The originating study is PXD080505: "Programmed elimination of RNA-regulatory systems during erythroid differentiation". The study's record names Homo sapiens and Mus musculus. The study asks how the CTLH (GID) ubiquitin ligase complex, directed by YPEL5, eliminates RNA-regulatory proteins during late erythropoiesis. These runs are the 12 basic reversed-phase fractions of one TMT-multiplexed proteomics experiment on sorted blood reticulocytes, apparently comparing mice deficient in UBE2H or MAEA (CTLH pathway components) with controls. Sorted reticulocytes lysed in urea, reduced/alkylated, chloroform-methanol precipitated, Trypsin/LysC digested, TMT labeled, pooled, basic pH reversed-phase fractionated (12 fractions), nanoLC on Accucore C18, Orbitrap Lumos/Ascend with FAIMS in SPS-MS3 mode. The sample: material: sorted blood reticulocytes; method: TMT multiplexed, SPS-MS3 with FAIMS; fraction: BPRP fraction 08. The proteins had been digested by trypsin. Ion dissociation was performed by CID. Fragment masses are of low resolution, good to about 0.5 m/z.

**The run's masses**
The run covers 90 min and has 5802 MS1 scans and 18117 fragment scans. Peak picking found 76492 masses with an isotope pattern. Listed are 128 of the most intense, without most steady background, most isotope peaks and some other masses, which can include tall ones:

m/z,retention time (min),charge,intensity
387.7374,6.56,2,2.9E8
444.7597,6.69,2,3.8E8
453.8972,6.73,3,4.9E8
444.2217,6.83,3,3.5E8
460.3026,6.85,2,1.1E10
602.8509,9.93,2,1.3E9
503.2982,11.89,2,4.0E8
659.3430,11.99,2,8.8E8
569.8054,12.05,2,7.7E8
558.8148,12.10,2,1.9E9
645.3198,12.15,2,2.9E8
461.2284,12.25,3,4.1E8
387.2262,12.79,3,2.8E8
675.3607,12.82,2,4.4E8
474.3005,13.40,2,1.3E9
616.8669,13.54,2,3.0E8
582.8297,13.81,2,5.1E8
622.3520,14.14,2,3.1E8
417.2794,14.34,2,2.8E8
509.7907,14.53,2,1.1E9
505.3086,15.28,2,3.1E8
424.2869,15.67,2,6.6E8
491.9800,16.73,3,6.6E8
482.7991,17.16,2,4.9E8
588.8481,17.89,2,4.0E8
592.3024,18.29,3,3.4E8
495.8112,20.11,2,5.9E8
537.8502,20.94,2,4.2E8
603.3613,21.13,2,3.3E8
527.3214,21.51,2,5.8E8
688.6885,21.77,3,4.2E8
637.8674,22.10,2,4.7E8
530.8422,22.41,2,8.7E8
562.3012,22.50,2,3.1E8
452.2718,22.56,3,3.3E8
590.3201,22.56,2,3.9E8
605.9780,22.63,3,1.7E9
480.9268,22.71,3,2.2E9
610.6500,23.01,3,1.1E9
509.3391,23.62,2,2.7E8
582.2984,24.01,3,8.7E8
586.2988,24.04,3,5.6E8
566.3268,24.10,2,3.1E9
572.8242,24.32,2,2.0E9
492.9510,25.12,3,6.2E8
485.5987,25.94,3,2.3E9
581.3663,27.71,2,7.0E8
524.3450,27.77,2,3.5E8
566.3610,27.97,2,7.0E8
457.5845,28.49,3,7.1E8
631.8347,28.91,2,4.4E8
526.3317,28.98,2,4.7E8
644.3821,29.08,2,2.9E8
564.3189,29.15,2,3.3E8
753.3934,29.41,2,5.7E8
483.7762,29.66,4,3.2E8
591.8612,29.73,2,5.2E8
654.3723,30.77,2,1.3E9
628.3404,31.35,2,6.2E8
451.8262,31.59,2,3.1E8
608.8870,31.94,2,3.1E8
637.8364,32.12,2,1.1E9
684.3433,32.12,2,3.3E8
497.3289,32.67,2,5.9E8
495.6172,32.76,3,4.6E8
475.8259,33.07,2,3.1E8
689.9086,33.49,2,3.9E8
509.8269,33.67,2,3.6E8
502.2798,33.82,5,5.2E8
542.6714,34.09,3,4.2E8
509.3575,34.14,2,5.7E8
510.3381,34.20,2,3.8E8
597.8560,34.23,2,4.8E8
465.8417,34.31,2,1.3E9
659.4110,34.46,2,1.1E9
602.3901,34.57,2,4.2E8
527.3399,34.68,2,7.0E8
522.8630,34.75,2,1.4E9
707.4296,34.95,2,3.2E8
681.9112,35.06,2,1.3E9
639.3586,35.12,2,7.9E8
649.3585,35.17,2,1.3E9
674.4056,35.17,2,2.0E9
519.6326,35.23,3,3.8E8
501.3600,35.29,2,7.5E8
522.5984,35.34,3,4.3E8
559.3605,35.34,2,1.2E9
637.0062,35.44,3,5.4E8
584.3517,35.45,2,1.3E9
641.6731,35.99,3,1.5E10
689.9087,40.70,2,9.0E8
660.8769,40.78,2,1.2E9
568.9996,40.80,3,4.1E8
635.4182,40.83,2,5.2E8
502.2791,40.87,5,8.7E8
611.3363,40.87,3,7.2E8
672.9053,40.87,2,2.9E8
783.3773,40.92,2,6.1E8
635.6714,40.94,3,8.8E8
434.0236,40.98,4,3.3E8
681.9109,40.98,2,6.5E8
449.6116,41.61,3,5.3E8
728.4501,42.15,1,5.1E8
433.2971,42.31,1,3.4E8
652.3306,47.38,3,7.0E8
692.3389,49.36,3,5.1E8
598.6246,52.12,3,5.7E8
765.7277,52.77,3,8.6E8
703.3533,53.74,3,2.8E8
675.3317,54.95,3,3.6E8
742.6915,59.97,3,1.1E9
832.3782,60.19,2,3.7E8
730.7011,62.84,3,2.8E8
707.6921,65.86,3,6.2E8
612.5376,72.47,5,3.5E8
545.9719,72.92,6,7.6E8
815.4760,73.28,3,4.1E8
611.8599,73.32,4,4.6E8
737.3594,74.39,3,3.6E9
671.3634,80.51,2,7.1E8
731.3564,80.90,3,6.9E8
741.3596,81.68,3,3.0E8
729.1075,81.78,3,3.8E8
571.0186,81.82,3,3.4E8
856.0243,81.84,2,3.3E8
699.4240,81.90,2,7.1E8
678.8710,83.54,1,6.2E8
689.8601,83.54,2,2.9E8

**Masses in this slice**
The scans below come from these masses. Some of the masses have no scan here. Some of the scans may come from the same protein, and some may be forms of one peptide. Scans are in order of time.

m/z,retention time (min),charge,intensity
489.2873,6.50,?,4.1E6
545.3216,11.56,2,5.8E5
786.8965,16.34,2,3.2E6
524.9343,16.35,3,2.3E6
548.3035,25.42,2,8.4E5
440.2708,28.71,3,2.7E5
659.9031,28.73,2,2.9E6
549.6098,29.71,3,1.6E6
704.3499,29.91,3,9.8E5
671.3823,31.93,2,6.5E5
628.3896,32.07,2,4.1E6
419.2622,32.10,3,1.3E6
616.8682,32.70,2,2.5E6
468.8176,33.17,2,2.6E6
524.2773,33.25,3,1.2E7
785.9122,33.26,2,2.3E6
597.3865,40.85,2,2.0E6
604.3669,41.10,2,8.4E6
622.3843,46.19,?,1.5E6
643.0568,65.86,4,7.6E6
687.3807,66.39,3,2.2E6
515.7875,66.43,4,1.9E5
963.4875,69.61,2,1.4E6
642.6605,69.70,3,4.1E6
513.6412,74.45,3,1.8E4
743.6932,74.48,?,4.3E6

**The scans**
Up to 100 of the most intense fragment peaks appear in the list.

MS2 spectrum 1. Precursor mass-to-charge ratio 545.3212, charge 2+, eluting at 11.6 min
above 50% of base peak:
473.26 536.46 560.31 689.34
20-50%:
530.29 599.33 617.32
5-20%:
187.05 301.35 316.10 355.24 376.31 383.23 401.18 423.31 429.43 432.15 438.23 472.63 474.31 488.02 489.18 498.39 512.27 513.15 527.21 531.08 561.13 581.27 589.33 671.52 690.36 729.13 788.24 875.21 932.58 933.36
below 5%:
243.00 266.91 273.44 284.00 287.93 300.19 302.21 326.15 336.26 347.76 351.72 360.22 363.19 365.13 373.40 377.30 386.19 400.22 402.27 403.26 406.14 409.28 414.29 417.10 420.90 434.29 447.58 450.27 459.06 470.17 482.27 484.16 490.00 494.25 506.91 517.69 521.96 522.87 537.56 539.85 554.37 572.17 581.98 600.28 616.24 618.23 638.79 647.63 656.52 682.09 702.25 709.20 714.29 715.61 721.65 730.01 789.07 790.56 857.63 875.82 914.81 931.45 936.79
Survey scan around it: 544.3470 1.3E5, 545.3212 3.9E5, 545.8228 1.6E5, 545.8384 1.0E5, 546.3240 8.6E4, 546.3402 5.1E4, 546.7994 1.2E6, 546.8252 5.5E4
Annotated peaks: 187.05 (a2), 376.31 (y1), 377.30 (y1 M+1), 383.23 (b4-H2O), 401.18 (b4), 402.27 (b4 M+1), 429.43 (y6-H2O^2), 438.23 (y6^2), 473.26 (y2), 474.31 (y2 M+1), 512.27 (b5-H2O), 513.15 (b5-H2O M+1), 530.29 (b5), 536.46 (parent-H2O^2), 560.31 (y3), 561.13 (y3 M+1), 599.33 (b6-H2O), 600.28 (b6-H2O M+1), 617.32 (b6), 618.23 (b6 M+1), 689.34 (y4), 690.36 (y4 M+1), 714.29 (b7), 788.24 (y5), 789.07 (y5 M+1)
Rank 1: LTSVESPK(tmt)
Assignment confidence: 99%
Close rivals: none close
From: N-myc-interactor (Nmi, O35309)

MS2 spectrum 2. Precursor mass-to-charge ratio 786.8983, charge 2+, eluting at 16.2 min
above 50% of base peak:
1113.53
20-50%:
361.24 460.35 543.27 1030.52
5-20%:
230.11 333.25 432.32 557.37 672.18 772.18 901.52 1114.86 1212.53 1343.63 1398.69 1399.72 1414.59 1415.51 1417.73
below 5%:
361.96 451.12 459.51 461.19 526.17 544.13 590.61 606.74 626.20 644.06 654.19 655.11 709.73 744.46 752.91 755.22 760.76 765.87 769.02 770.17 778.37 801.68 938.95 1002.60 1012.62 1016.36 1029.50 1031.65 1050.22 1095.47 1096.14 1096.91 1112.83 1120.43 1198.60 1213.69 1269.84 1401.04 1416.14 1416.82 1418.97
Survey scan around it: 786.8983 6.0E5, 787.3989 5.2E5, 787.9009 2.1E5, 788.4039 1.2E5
Annotated peaks: 333.25 (a1), 361.24 (b1), 432.32 (a2), 460.35 (b2), 461.19 (b2 M+1), 543.27 (y5), 544.13 (y5 M+1), 557.37 (b3), 606.74 (y11^2), 672.18 (y6), 901.52 (b6), 1016.36 (y9), 1030.52 (b7), 1031.65 (b7 M+1), 1095.47 (y10-H2O), 1113.53 (y10), 1198.60 (b9), 1212.53 (y11), 1213.69 (y11 M+1), 1398.69 (b11), 1399.72 (b11 M+1)
Rank 1: (tmt)-MVPSQEEPAAER
Assignment confidence: 99%
Close rivals: none close
From: Monocarboxylate transporter 10 (Slc16a10, Q3U9N9)

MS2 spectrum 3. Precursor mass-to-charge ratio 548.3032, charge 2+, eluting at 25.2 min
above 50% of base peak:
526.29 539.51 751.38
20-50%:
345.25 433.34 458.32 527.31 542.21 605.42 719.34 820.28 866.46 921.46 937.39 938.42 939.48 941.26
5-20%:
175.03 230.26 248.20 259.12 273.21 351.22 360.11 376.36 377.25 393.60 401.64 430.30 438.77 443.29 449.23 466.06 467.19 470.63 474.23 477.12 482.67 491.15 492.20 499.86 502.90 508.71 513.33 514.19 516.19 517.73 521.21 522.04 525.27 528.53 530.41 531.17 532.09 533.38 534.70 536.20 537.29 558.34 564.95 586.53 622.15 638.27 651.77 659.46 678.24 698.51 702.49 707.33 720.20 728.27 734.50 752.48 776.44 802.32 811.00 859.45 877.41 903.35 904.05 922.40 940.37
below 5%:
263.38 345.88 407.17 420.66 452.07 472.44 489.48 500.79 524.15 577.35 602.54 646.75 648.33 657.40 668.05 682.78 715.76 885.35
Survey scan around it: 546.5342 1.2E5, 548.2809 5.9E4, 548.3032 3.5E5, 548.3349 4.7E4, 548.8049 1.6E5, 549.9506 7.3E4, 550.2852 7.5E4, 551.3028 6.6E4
Annotated peaks: 175.03 (y1), 259.12 (y2-NH3), 345.25 (b1), 377.25 (y3), 430.30 (a2), 458.32 (b2), 474.23 (y4-NH3), 491.15 (y4), 539.51 (parent-H2O^2), 577.35 (a3), 605.42 (b3), 638.27 (y5), 719.34 (b4), 720.20 (b4 M+1), 751.38 (y6), 752.48 (y6 M+1), 802.32 (b5-H2O), 820.28 (b5), 903.35 (b6-H2O), 921.46 (b6), 922.40 (b6 M+1)
Rank 1: (tmt)-DIFNTTR
Assignment confidence: 99%
Close rivals: none close
From: Piezo-type mechanosensitive ion channel component 1 (Piezo1, E2JF22)

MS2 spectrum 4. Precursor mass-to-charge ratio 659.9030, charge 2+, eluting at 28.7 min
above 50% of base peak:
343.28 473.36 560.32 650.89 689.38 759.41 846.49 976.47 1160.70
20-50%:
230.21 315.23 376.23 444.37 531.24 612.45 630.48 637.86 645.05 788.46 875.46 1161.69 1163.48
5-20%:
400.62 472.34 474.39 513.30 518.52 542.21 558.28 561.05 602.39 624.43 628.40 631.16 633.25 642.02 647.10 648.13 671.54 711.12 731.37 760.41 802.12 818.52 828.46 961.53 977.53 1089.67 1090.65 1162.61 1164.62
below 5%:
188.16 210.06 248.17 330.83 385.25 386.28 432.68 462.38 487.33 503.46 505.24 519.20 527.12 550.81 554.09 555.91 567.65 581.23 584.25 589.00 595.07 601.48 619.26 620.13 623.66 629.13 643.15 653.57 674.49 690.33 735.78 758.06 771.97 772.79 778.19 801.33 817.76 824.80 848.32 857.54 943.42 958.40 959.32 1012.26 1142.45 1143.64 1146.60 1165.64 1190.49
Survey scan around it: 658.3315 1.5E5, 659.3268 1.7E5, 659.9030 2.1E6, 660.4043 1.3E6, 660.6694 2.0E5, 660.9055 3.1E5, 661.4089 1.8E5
Relative to scan 1, the neutral mass is about 229.16 Da heavier. Recurring here: that scan's y1, y2, y3, y4 and y5. Moved by the same mass: that scan's b4 to 630.48, b5 to 759.41, b6 to 846.49, b7 to 943.42.
Annotated peaks: 315.23 (a1), 343.28 (b1), 376.23 (y1), 444.37 (b2), 473.36 (y2), 474.39 (y2 M+1), 513.30 (b3-H2O), 531.24 (b3), 560.32 (y3), 602.39 (a4), 612.45 (b4-H2O), 630.48 (b4), 650.89 (parent-H2O^2), 689.38 (y4), 690.33 (y4 M+1), 759.41 (b5), 760.41 (b5 M+1), 788.46 (y5), 828.46 (b6-H2O), 846.49 (b6), 857.54 (y6-H2O), 875.46 (y6), 943.42 (b7), 976.47 (y7), 977.53 (y7 M+1)
Rank 1: (tmt)-LTSVESPK(tmt)
Assignment confidence: 99%
Close rivals: none close
From: N-myc-interactor (Nmi, O35309)

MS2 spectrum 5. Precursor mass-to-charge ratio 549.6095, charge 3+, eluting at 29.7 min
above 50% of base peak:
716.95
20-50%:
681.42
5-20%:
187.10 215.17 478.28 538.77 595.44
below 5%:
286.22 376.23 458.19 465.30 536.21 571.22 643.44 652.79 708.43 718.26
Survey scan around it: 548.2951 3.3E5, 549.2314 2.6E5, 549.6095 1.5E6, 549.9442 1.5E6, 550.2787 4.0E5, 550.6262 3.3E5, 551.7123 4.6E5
Annotated peaks: 187.10 (a2), 215.17 (b2), 376.23 (y1), 458.19 (b5), 465.30 (y5^2), 478.28 (y10^3), 536.21 (y2), 538.77 (y6^2), 571.22 (b6), 595.44 (y7^2), 652.79 (y8^2), 681.42 (y9^2), 716.95 (y10^2), 718.26 (b7)
Rank 1: DVAGDIFHQQC(cam)K(tmt)
Assignment confidence: 99%
Close rivals: none close
From: Glucose-6-phosphate 1-dehydrogenase X (G6pdx, Q00612) (or a close relative)

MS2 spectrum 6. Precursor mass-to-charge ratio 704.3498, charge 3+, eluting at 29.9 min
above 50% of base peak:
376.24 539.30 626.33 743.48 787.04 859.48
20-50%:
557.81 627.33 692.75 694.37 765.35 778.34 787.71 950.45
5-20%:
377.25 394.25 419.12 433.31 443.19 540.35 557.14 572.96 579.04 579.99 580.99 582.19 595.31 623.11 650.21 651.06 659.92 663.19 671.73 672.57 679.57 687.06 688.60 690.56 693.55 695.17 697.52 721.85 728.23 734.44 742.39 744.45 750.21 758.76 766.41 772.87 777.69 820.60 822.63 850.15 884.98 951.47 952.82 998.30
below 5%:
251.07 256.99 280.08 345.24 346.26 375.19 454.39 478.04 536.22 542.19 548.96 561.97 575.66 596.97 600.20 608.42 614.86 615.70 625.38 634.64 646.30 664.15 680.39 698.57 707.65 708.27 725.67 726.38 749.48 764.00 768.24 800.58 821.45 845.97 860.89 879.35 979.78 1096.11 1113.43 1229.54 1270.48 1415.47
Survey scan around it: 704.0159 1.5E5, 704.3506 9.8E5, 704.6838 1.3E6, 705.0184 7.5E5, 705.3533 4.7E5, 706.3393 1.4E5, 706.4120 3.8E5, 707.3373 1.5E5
Annotated peaks: 345.24 (b1), 376.24 (y1), 377.25 (y1 M+1), 539.30 (y2), 540.35 (y2 M+1), 557.14 (b8^2), 595.31 (b3), 614.86 (b9^2), 626.33 (y3), 627.33 (y3 M+1), 694.37 (b4), 695.17 (b4 M+1), 697.52 (y4), 698.57 (y4 M+1), 734.44 (b12-H2O^2), 743.48 (b12^2), 765.35 (b5), 766.41 (b5 M+1), 778.34 (b13-H2O^2 or b13-NH3^2), 787.04 (b13^2), 859.48 (b14-H2O^2), 950.45 (b7), 951.47 (b7 M+1), 1113.43 (b8)
Rank 1: (tmt)-N(deam)SYVAGQYDDAASYK(tmt)
Assignment confidence: 99%
Close rivals: none close
From: Glucose-6-phosphate 1-dehydrogenase X (G6pdx, Q00612)

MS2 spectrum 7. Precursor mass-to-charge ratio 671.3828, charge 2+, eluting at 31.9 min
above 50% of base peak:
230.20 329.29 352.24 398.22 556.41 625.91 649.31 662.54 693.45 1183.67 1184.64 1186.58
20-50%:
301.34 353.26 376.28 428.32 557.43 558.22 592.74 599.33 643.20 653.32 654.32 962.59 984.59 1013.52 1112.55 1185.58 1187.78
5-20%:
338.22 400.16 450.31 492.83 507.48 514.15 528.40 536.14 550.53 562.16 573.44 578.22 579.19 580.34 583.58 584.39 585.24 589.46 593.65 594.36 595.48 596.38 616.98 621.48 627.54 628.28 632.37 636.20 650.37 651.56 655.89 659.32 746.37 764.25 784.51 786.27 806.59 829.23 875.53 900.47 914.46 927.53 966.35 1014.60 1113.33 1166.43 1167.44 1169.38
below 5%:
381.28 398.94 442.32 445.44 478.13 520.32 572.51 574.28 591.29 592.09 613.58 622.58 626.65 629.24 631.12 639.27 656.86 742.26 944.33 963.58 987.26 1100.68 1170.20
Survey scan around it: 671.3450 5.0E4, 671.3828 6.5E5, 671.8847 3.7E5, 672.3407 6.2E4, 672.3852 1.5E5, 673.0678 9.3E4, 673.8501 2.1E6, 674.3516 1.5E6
Annotated peaks: 301.34 (a1), 329.29 (b1), 376.28 (y1), 428.32 (b2), 507.48 (y6^2), 528.40 (a3), 556.41 (b3), 557.43 (b3 M+1), 632.37 (y3-NH3), 649.31 (y3), 650.37 (y3 M+1), 662.54 (parent-H2O^2), 693.45 (b4), 806.59 (b5), 914.46 (y5), 1013.52 (y6), 1014.60 (y6 M+1)
Rank 1: (tmt)-VVQDLC(cam)K(tmt) + a sodium ion in place of a proton (+21.982 Da) (site open)
Assignment confidence: 90%
Close rivals: none close
From: Electron transfer flavoprotein subunit alpha, mitochondrial (Etfa, Q99LC5)

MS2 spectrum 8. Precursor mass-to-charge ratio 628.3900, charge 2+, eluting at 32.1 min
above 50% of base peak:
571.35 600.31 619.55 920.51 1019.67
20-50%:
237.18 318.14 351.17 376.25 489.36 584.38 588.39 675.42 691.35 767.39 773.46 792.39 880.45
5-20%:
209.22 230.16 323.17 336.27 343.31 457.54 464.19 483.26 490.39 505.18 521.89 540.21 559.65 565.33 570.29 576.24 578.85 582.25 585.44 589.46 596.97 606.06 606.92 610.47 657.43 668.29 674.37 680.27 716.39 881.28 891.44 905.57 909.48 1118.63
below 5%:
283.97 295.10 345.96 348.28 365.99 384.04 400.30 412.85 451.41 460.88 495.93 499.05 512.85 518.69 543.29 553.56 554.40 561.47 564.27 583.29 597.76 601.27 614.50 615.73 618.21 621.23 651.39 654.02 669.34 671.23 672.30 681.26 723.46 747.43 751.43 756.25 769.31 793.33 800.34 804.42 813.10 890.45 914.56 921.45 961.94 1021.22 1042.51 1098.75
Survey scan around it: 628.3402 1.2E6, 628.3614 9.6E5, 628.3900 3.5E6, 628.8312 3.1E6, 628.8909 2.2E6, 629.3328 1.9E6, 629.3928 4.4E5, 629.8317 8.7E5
Annotated peaks: 209.22 (a2), 237.18 (b2), 318.14 (b3-H2O), 336.27 (b3), 376.25 (y1), 483.26 (b4), 489.36 (y2), 490.39 (y2 M+1), 540.21 (b5), 571.35 (y3-NH3), 588.39 (y3), 589.46 (y3 M+1), 619.55 (parent-H2O^2), 651.39 (b6-NH3), 668.29 (b6), 669.34 (b6 M+1), 716.39 (y4), 767.39 (b7), 773.46 (y5), 880.45 (b8), 881.28 (b8 M+1), 920.51 (y6), 921.45 (y6 M+1), 1019.67 (y7), 1118.63 (y8)
Rank 1: HVVFGQVIK(tmt)
Assignment confidence: 99%
Close rivals: none close
From: Peptidyl-prolyl cis-trans isomerase D (Ppid, Q9CR16)

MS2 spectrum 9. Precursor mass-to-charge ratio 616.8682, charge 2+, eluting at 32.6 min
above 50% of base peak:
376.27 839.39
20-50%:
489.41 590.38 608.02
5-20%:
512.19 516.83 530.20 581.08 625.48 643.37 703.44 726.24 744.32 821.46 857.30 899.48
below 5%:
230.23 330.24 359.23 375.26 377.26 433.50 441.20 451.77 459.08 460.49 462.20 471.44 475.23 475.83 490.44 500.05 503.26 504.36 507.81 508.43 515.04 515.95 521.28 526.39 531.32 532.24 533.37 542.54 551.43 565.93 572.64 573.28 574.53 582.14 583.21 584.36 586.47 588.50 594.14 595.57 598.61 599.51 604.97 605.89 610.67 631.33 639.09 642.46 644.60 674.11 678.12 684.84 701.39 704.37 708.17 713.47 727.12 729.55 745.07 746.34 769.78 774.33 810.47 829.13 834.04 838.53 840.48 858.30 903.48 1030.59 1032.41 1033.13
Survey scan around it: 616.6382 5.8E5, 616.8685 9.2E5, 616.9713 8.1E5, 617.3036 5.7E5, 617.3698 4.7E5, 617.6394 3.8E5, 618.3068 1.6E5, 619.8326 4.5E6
Annotated peaks: 330.24 (b3), 359.23 (y1-NH3), 376.27 (y1), 377.26 (y1 M+1), 489.41 (y2), 490.44 (y2 M+1), 507.81 (y7-H2O^2), 512.19 (b5-H2O), 516.83 (y7^2), 530.20 (b5), 531.32 (b5 M+1), 573.28 (y3-NH3), 590.38 (y3), 608.02 (parent-H2O^2), 643.37 (b6), 703.44 (y4), 704.37 (y4 M+1), 726.24 (b7-H2O), 727.12 (b7-H2O M+1), 744.32 (b7), 839.39 (b8-H2O), 840.48 (b8-H2O M+1), 857.30 (b8), 858.30 (b8 M+1), 903.48 (y6)
Rank 1: TVEEALTIK(tmt)
Assignment confidence: 99%
Close rivals: none close
From: Iron-sulfur cluster assembly enzyme ISCU (Iscu, Q9D7P6)

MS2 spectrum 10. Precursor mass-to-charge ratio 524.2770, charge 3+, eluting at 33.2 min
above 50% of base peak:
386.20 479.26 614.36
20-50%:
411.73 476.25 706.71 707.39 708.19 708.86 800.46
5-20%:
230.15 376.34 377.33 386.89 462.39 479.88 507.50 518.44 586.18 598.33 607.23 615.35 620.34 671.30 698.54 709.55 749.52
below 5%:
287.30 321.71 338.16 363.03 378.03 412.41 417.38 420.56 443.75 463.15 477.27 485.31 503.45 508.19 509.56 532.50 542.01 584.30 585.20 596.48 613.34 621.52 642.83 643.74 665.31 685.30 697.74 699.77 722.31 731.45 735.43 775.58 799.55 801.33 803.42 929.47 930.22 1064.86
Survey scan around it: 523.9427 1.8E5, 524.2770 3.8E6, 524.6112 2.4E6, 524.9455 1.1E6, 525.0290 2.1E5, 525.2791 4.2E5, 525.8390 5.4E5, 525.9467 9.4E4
Annotated peaks: 287.30 (b1), 376.34 (y1), 386.20 (y4^2), 476.25 (b7^2), 479.26 (y6^2), 485.31 (b3), 507.50 (y2), 518.44 (parent-H2O^3), 596.48 (b4-H2O), 598.33 (b9^2), 614.36 (b4), 615.35 (b4 M+1), 620.34 (y3), 621.52 (y3 M+1), 642.83 (y9^2), 800.46 (b6), 801.33 (b6 M+1)
Rank 1: (tmt)-GPTEADELMK(tmt) with a sodium ion in place of a proton (+21.982 Da) (unlocalised)
Assignment confidence: 90%
Close rivals: none close
From: Glucose-6-phosphate 1-dehydrogenase X (G6pdx, Q00612) (or a close relative)

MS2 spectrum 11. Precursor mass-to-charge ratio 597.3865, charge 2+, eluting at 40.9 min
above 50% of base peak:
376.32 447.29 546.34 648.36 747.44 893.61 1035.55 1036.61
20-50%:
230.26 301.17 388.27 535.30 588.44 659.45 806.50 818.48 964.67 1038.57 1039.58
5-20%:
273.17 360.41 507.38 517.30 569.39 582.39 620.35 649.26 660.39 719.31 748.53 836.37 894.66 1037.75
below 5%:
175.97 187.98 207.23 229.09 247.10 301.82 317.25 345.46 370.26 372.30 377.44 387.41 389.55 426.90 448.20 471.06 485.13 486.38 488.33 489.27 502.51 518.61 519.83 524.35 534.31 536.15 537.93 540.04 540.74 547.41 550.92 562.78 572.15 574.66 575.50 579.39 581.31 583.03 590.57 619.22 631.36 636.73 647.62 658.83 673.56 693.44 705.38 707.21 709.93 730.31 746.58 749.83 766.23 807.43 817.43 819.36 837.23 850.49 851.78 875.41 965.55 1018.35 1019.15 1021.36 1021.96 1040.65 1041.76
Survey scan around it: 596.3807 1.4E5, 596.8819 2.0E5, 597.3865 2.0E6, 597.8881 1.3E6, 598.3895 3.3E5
Annotated peaks: 273.17 (a1), 301.17 (b1), 360.41 (a2), 370.26 (b2-H2O), 376.32 (y1), 377.44 (y1 M+1), 388.27 (b2), 447.29 (y2), 448.20 (y2 M+1), 507.38 (a3), 517.30 (b3-H2O), 535.30 (b3), 536.15 (b3 M+1), 546.34 (y3), 547.41 (y3 M+1), 588.44 (parent-H2O^2), 620.35 (a4), 648.36 (b4), 649.26 (b4 M+1), 659.45 (y4), 660.39 (y4 M+1), 747.44 (b5), 748.53 (b5 M+1), 806.50 (y5), 807.43 (y5 M+1), 818.48 (b6), 819.36 (b6 M+1), 893.61 (y6), 894.66 (y6 M+1)
Rank 1: (tmt)-ASFLVAK(tmt)
Assignment confidence: 98%
Close rivals: none close
From: Cytosolic carboxypeptidase 1 (Agtpbp1, Q641K1)

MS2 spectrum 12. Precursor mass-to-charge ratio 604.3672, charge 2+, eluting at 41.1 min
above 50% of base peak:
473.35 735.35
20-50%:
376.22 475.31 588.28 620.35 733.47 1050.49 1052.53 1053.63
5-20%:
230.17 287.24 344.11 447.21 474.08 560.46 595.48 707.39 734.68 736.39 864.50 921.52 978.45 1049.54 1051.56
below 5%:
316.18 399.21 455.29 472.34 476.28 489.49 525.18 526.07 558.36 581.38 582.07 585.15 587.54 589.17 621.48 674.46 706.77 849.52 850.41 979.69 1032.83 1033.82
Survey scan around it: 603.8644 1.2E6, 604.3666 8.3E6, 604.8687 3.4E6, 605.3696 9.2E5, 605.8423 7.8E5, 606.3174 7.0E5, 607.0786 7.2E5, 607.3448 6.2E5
Annotated peaks: 287.24 (b1), 316.18 (a2), 344.11 (b2), 376.22 (y1), 447.21 (a3), 455.29 (y2-H2O), 473.35 (y2), 475.31 (b3), 476.28 (b3 M+1), 588.28 (b4), 589.17 (b4 M+1), 595.48 (parent-H2O^2), 620.35 (y3), 621.48 (y3 M+1), 707.39 (a5), 733.47 (y4), 735.35 (b5), 736.39 (b5 M+1), 864.50 (y5), 921.52 (y6)
Rank 1: (tmt)-GGMLFPK(tmt)
Assignment confidence: 99%
Close rivals: none close
From: Beta-glucuronidase (Gusb, P12265)

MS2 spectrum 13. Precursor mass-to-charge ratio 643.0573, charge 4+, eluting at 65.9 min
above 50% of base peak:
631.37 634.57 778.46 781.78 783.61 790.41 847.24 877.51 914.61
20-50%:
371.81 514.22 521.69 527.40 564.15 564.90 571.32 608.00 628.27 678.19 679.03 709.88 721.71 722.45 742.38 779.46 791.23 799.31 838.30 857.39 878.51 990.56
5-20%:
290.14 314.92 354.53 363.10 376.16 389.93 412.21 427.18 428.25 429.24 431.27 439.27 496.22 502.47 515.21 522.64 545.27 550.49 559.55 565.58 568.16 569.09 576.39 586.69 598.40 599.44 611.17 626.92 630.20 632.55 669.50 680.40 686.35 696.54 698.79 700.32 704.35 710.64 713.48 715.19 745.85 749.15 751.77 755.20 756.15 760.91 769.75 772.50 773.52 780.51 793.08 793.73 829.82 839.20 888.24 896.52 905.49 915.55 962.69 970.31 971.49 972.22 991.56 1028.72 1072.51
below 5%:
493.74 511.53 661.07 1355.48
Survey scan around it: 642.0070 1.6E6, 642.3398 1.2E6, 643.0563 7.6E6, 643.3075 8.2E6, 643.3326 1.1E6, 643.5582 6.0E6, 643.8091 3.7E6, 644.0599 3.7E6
Annotated peaks: 290.14 (y2), 314.92 (y5^2), 371.81 (y6^2), 427.18 (y3), 428.25 (y3 M+1), 429.24 (y7^2), 431.27 (b2), 496.22 (y4-H2O), 514.22 (y4), 515.21 (y4 M+1), 527.40 (y13^3), 576.39 (y9^2), 608.00 (b9^2), 628.27 (y5), 631.37 (b4), 632.55 (b4 M+1), 669.50 (y11-H2O^2), 678.19 (y11^2), 709.88 (b11^2), 721.71 (y12^2), 742.38 (y6), 778.46 (b5), 779.46 (b5 M+1), 783.61 (b12^2), 790.41 (y13^2), 799.31 (b19^3), 847.24 (y14^2), 857.39 (y7), 877.51 (b6), 878.51 (b6 M+1), 896.52 (y15^2), 905.49 (b14-H2O^2), 914.61 (b14^2), 970.31 (y16^2), 990.56 (b7), 991.56 (b7 M+1), 1028.72 (b16^2), 1355.48 (y11)
Rank 1: (tmt)-SNAEFVIHSGFFFDNNSHDR
Assignment confidence: 99%
Close rivals: none close
From: Actin-histidine N-methyltransferase (Setd3, Q91WC0)

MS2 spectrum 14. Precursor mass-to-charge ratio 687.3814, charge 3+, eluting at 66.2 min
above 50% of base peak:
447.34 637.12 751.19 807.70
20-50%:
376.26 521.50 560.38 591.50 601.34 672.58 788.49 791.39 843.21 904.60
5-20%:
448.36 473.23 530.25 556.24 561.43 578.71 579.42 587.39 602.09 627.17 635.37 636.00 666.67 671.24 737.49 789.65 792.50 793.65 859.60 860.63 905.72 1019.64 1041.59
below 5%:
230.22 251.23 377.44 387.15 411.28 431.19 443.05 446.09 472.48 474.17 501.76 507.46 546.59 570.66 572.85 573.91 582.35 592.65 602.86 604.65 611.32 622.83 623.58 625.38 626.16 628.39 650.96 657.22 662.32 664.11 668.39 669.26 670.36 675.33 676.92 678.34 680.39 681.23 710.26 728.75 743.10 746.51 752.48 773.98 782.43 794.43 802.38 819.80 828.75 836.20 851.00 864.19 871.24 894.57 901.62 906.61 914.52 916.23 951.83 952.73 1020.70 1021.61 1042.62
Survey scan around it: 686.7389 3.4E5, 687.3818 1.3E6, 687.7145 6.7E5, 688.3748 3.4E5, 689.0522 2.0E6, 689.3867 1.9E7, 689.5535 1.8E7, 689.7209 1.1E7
Annotated peaks: 376.26 (y1), 377.44 (y1 M+1), 447.34 (y2), 448.36 (y2 M+1), 521.50 (b7^2), 560.38 (y3), 561.43 (y3 M+1), 578.71 (y8^2), 601.34 (b8^2), 635.37 (y9^2), 637.12 (b9^2), 662.32 (b4), 751.19 (b11^2), 788.49 (y5), 789.65 (y5 M+1), 791.39 (b5), 792.50 (b5 M+1), 807.70 (b12^2), 843.21 (b13^2), 859.60 (y6), 860.63 (y6 M+1), 904.60 (b6), 905.72 (b6 M+1), 1019.64 (y7), 1020.70 (y7 M+1), 1041.59 (b7), 1042.62 (b7 M+1)
Rank 1: (tmt)-MITSEIHC(cam)AVEIAK(tmt)
Assignment confidence: 99%
Close rivals: none close
From: Protein SLFN14 (Slfn14, V9GXG1)

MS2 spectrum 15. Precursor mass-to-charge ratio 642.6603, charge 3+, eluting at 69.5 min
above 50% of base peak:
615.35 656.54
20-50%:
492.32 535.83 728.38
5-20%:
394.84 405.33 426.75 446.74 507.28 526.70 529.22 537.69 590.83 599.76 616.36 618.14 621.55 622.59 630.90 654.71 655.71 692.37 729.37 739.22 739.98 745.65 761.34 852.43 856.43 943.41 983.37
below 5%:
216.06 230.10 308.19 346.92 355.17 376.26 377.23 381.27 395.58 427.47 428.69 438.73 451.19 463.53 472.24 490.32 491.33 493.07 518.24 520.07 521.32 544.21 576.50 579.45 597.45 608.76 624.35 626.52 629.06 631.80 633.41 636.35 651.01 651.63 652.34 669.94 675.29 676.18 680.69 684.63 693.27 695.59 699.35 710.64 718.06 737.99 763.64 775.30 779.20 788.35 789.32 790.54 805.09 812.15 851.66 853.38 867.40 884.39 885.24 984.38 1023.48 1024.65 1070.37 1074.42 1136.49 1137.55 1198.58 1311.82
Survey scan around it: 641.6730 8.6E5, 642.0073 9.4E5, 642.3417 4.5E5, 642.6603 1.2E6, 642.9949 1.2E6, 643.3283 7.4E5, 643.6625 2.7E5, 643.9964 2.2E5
Annotated peaks: 426.75 (b5^2), 472.24 (y8^2), 492.32 (b6^2), 518.24 (y4), 529.22 (b3), 535.83 (b7^2), 537.69 (y9^2), 590.83 (b8-H2O^2), 599.76 (b8^2), 615.35 (y5), 616.36 (y5 M+1), 656.54 (b9^2), 692.37 (b4), 693.27 (b4 M+1), 699.35 (y11^2), 728.38 (y6), 729.37 (y6 M+1), 761.34 (b11^2), 852.43 (b5), 853.38 (b5 M+1), 856.43 (y7), 943.41 (y8), 983.37 (b6), 984.38 (b6 M+1), 1070.37 (b7), 1074.42 (y9), 1198.58 (b8)
Rank 1: (tmt)-DLAYC(cam)MSQLPLTER
Assignment confidence: 99%
Close rivals: none close
From: Condensin complex subunit 1 (Ncapd2, Q8K2Z4)

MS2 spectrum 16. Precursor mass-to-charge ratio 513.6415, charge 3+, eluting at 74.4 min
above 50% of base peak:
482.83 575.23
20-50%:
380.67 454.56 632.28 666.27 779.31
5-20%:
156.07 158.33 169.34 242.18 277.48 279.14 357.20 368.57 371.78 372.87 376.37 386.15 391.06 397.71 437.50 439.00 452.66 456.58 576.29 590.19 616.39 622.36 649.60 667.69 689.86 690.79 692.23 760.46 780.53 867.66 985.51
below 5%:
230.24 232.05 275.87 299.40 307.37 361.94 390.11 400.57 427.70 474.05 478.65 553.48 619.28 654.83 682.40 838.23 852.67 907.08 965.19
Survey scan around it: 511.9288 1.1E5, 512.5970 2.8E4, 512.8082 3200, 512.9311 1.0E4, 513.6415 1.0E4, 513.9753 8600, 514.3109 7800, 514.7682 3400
Annotated peaks: 371.78 (y7-H2O^2), 380.67 (y7^2), 391.06 (y3), 437.50 (y8^2), 454.56 (b6^2), 482.83 (b7^2), 553.48 (b3), 575.23 (y5), 576.29 (y5 M+1), 632.28 (y6 or b10^2), 666.27 (b4), 760.46 (y7), 779.31 (b5)
Rank 1: (tmt)-LIPLLQGPSDTR
Assignment confidence: 99%
Close rivals: none close
From: Intermembrane lipid transfer protein VPS13B (Vps13b, Q80TY5)

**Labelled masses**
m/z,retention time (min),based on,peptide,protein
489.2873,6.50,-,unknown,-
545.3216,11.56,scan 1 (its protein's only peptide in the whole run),LTSVESPK(tmt),Nmi (rests on one peptide)
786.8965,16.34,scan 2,(tmt)-MVPSQEEPAAER,Slc16a10
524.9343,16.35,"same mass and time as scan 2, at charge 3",(tmt)-MVPSQEEPAAER,Slc16a10
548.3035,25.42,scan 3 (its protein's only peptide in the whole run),(tmt)-DIFNTTR,Piezo1 (rests on one peptide)
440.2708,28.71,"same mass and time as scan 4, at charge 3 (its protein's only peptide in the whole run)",(tmt)-LTSVESPK(tmt),Nmi (rests on one peptide)
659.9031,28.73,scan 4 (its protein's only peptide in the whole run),(tmt)-LTSVESPK(tmt),Nmi (rests on one peptide)
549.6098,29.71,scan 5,DVAGDIFHQQC(cam)K(tmt),G6pdx (or a close relative)
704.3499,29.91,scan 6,(tmt)-N(deam)SYVAGQYDDAASYK(tmt),G6pdx
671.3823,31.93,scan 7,(tmt)-VVQDLC(cam)K(tmt) + a sodium ion in place of a proton (+21.982 Da) (site open),Etfa
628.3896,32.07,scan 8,HVVFGQVIK(tmt),Ppid
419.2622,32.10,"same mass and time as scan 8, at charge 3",HVVFGQVIK(tmt),Ppid
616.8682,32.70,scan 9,TVEEALTIK(tmt),Iscu
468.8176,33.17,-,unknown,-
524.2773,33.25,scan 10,"(tmt)-GPTEADELMK(tmt) and a sodium ion in place of a proton (+21.982 Da), position not fixed by the fragments",G6pdx (or a close relative)
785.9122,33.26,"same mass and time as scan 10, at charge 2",(tmt)-GPTEADELMK(tmt) with a sodium ion in place of a proton (+21.982 Da); the site is not settled,G6pdx (or a close relative)
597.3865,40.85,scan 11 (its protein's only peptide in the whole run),(tmt)-ASFLVAK(tmt),Agtpbp1 (rests on one peptide)
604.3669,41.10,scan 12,(tmt)-GGMLFPK(tmt),Gusb
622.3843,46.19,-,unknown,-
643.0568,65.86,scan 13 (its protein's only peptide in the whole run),(tmt)-SNAEFVIHSGFFFDNNSHDR,Setd3 (rests on one peptide)
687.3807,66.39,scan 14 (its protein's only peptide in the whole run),(tmt)-MITSEIHC(cam)AVEIAK(tmt),Slfn14 (rests on one peptide)
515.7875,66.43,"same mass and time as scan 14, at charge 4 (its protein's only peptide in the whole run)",(tmt)-MITSEIHC(cam)AVEIAK(tmt),Slfn14 (rests on one peptide)
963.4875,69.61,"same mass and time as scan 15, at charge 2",(tmt)-DLAYC(cam)MSQLPLTER,Ncapd2
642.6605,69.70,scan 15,(tmt)-DLAYC(cam)MSQLPLTER,Ncapd2
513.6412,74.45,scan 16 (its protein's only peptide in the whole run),(tmt)-LIPLLQGPSDTR,Vps13b (rests on one peptide)
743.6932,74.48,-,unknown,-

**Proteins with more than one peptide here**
- Scans 5, 6 and 10: 3 peptides of Glucose-6-phosphate 1-dehydrogenase X (G6pdx, Q00612). These scans cover residues 105-119, 375-386 and 488-497 of its 515 residues. 2 of the peptides could also come from a close relative.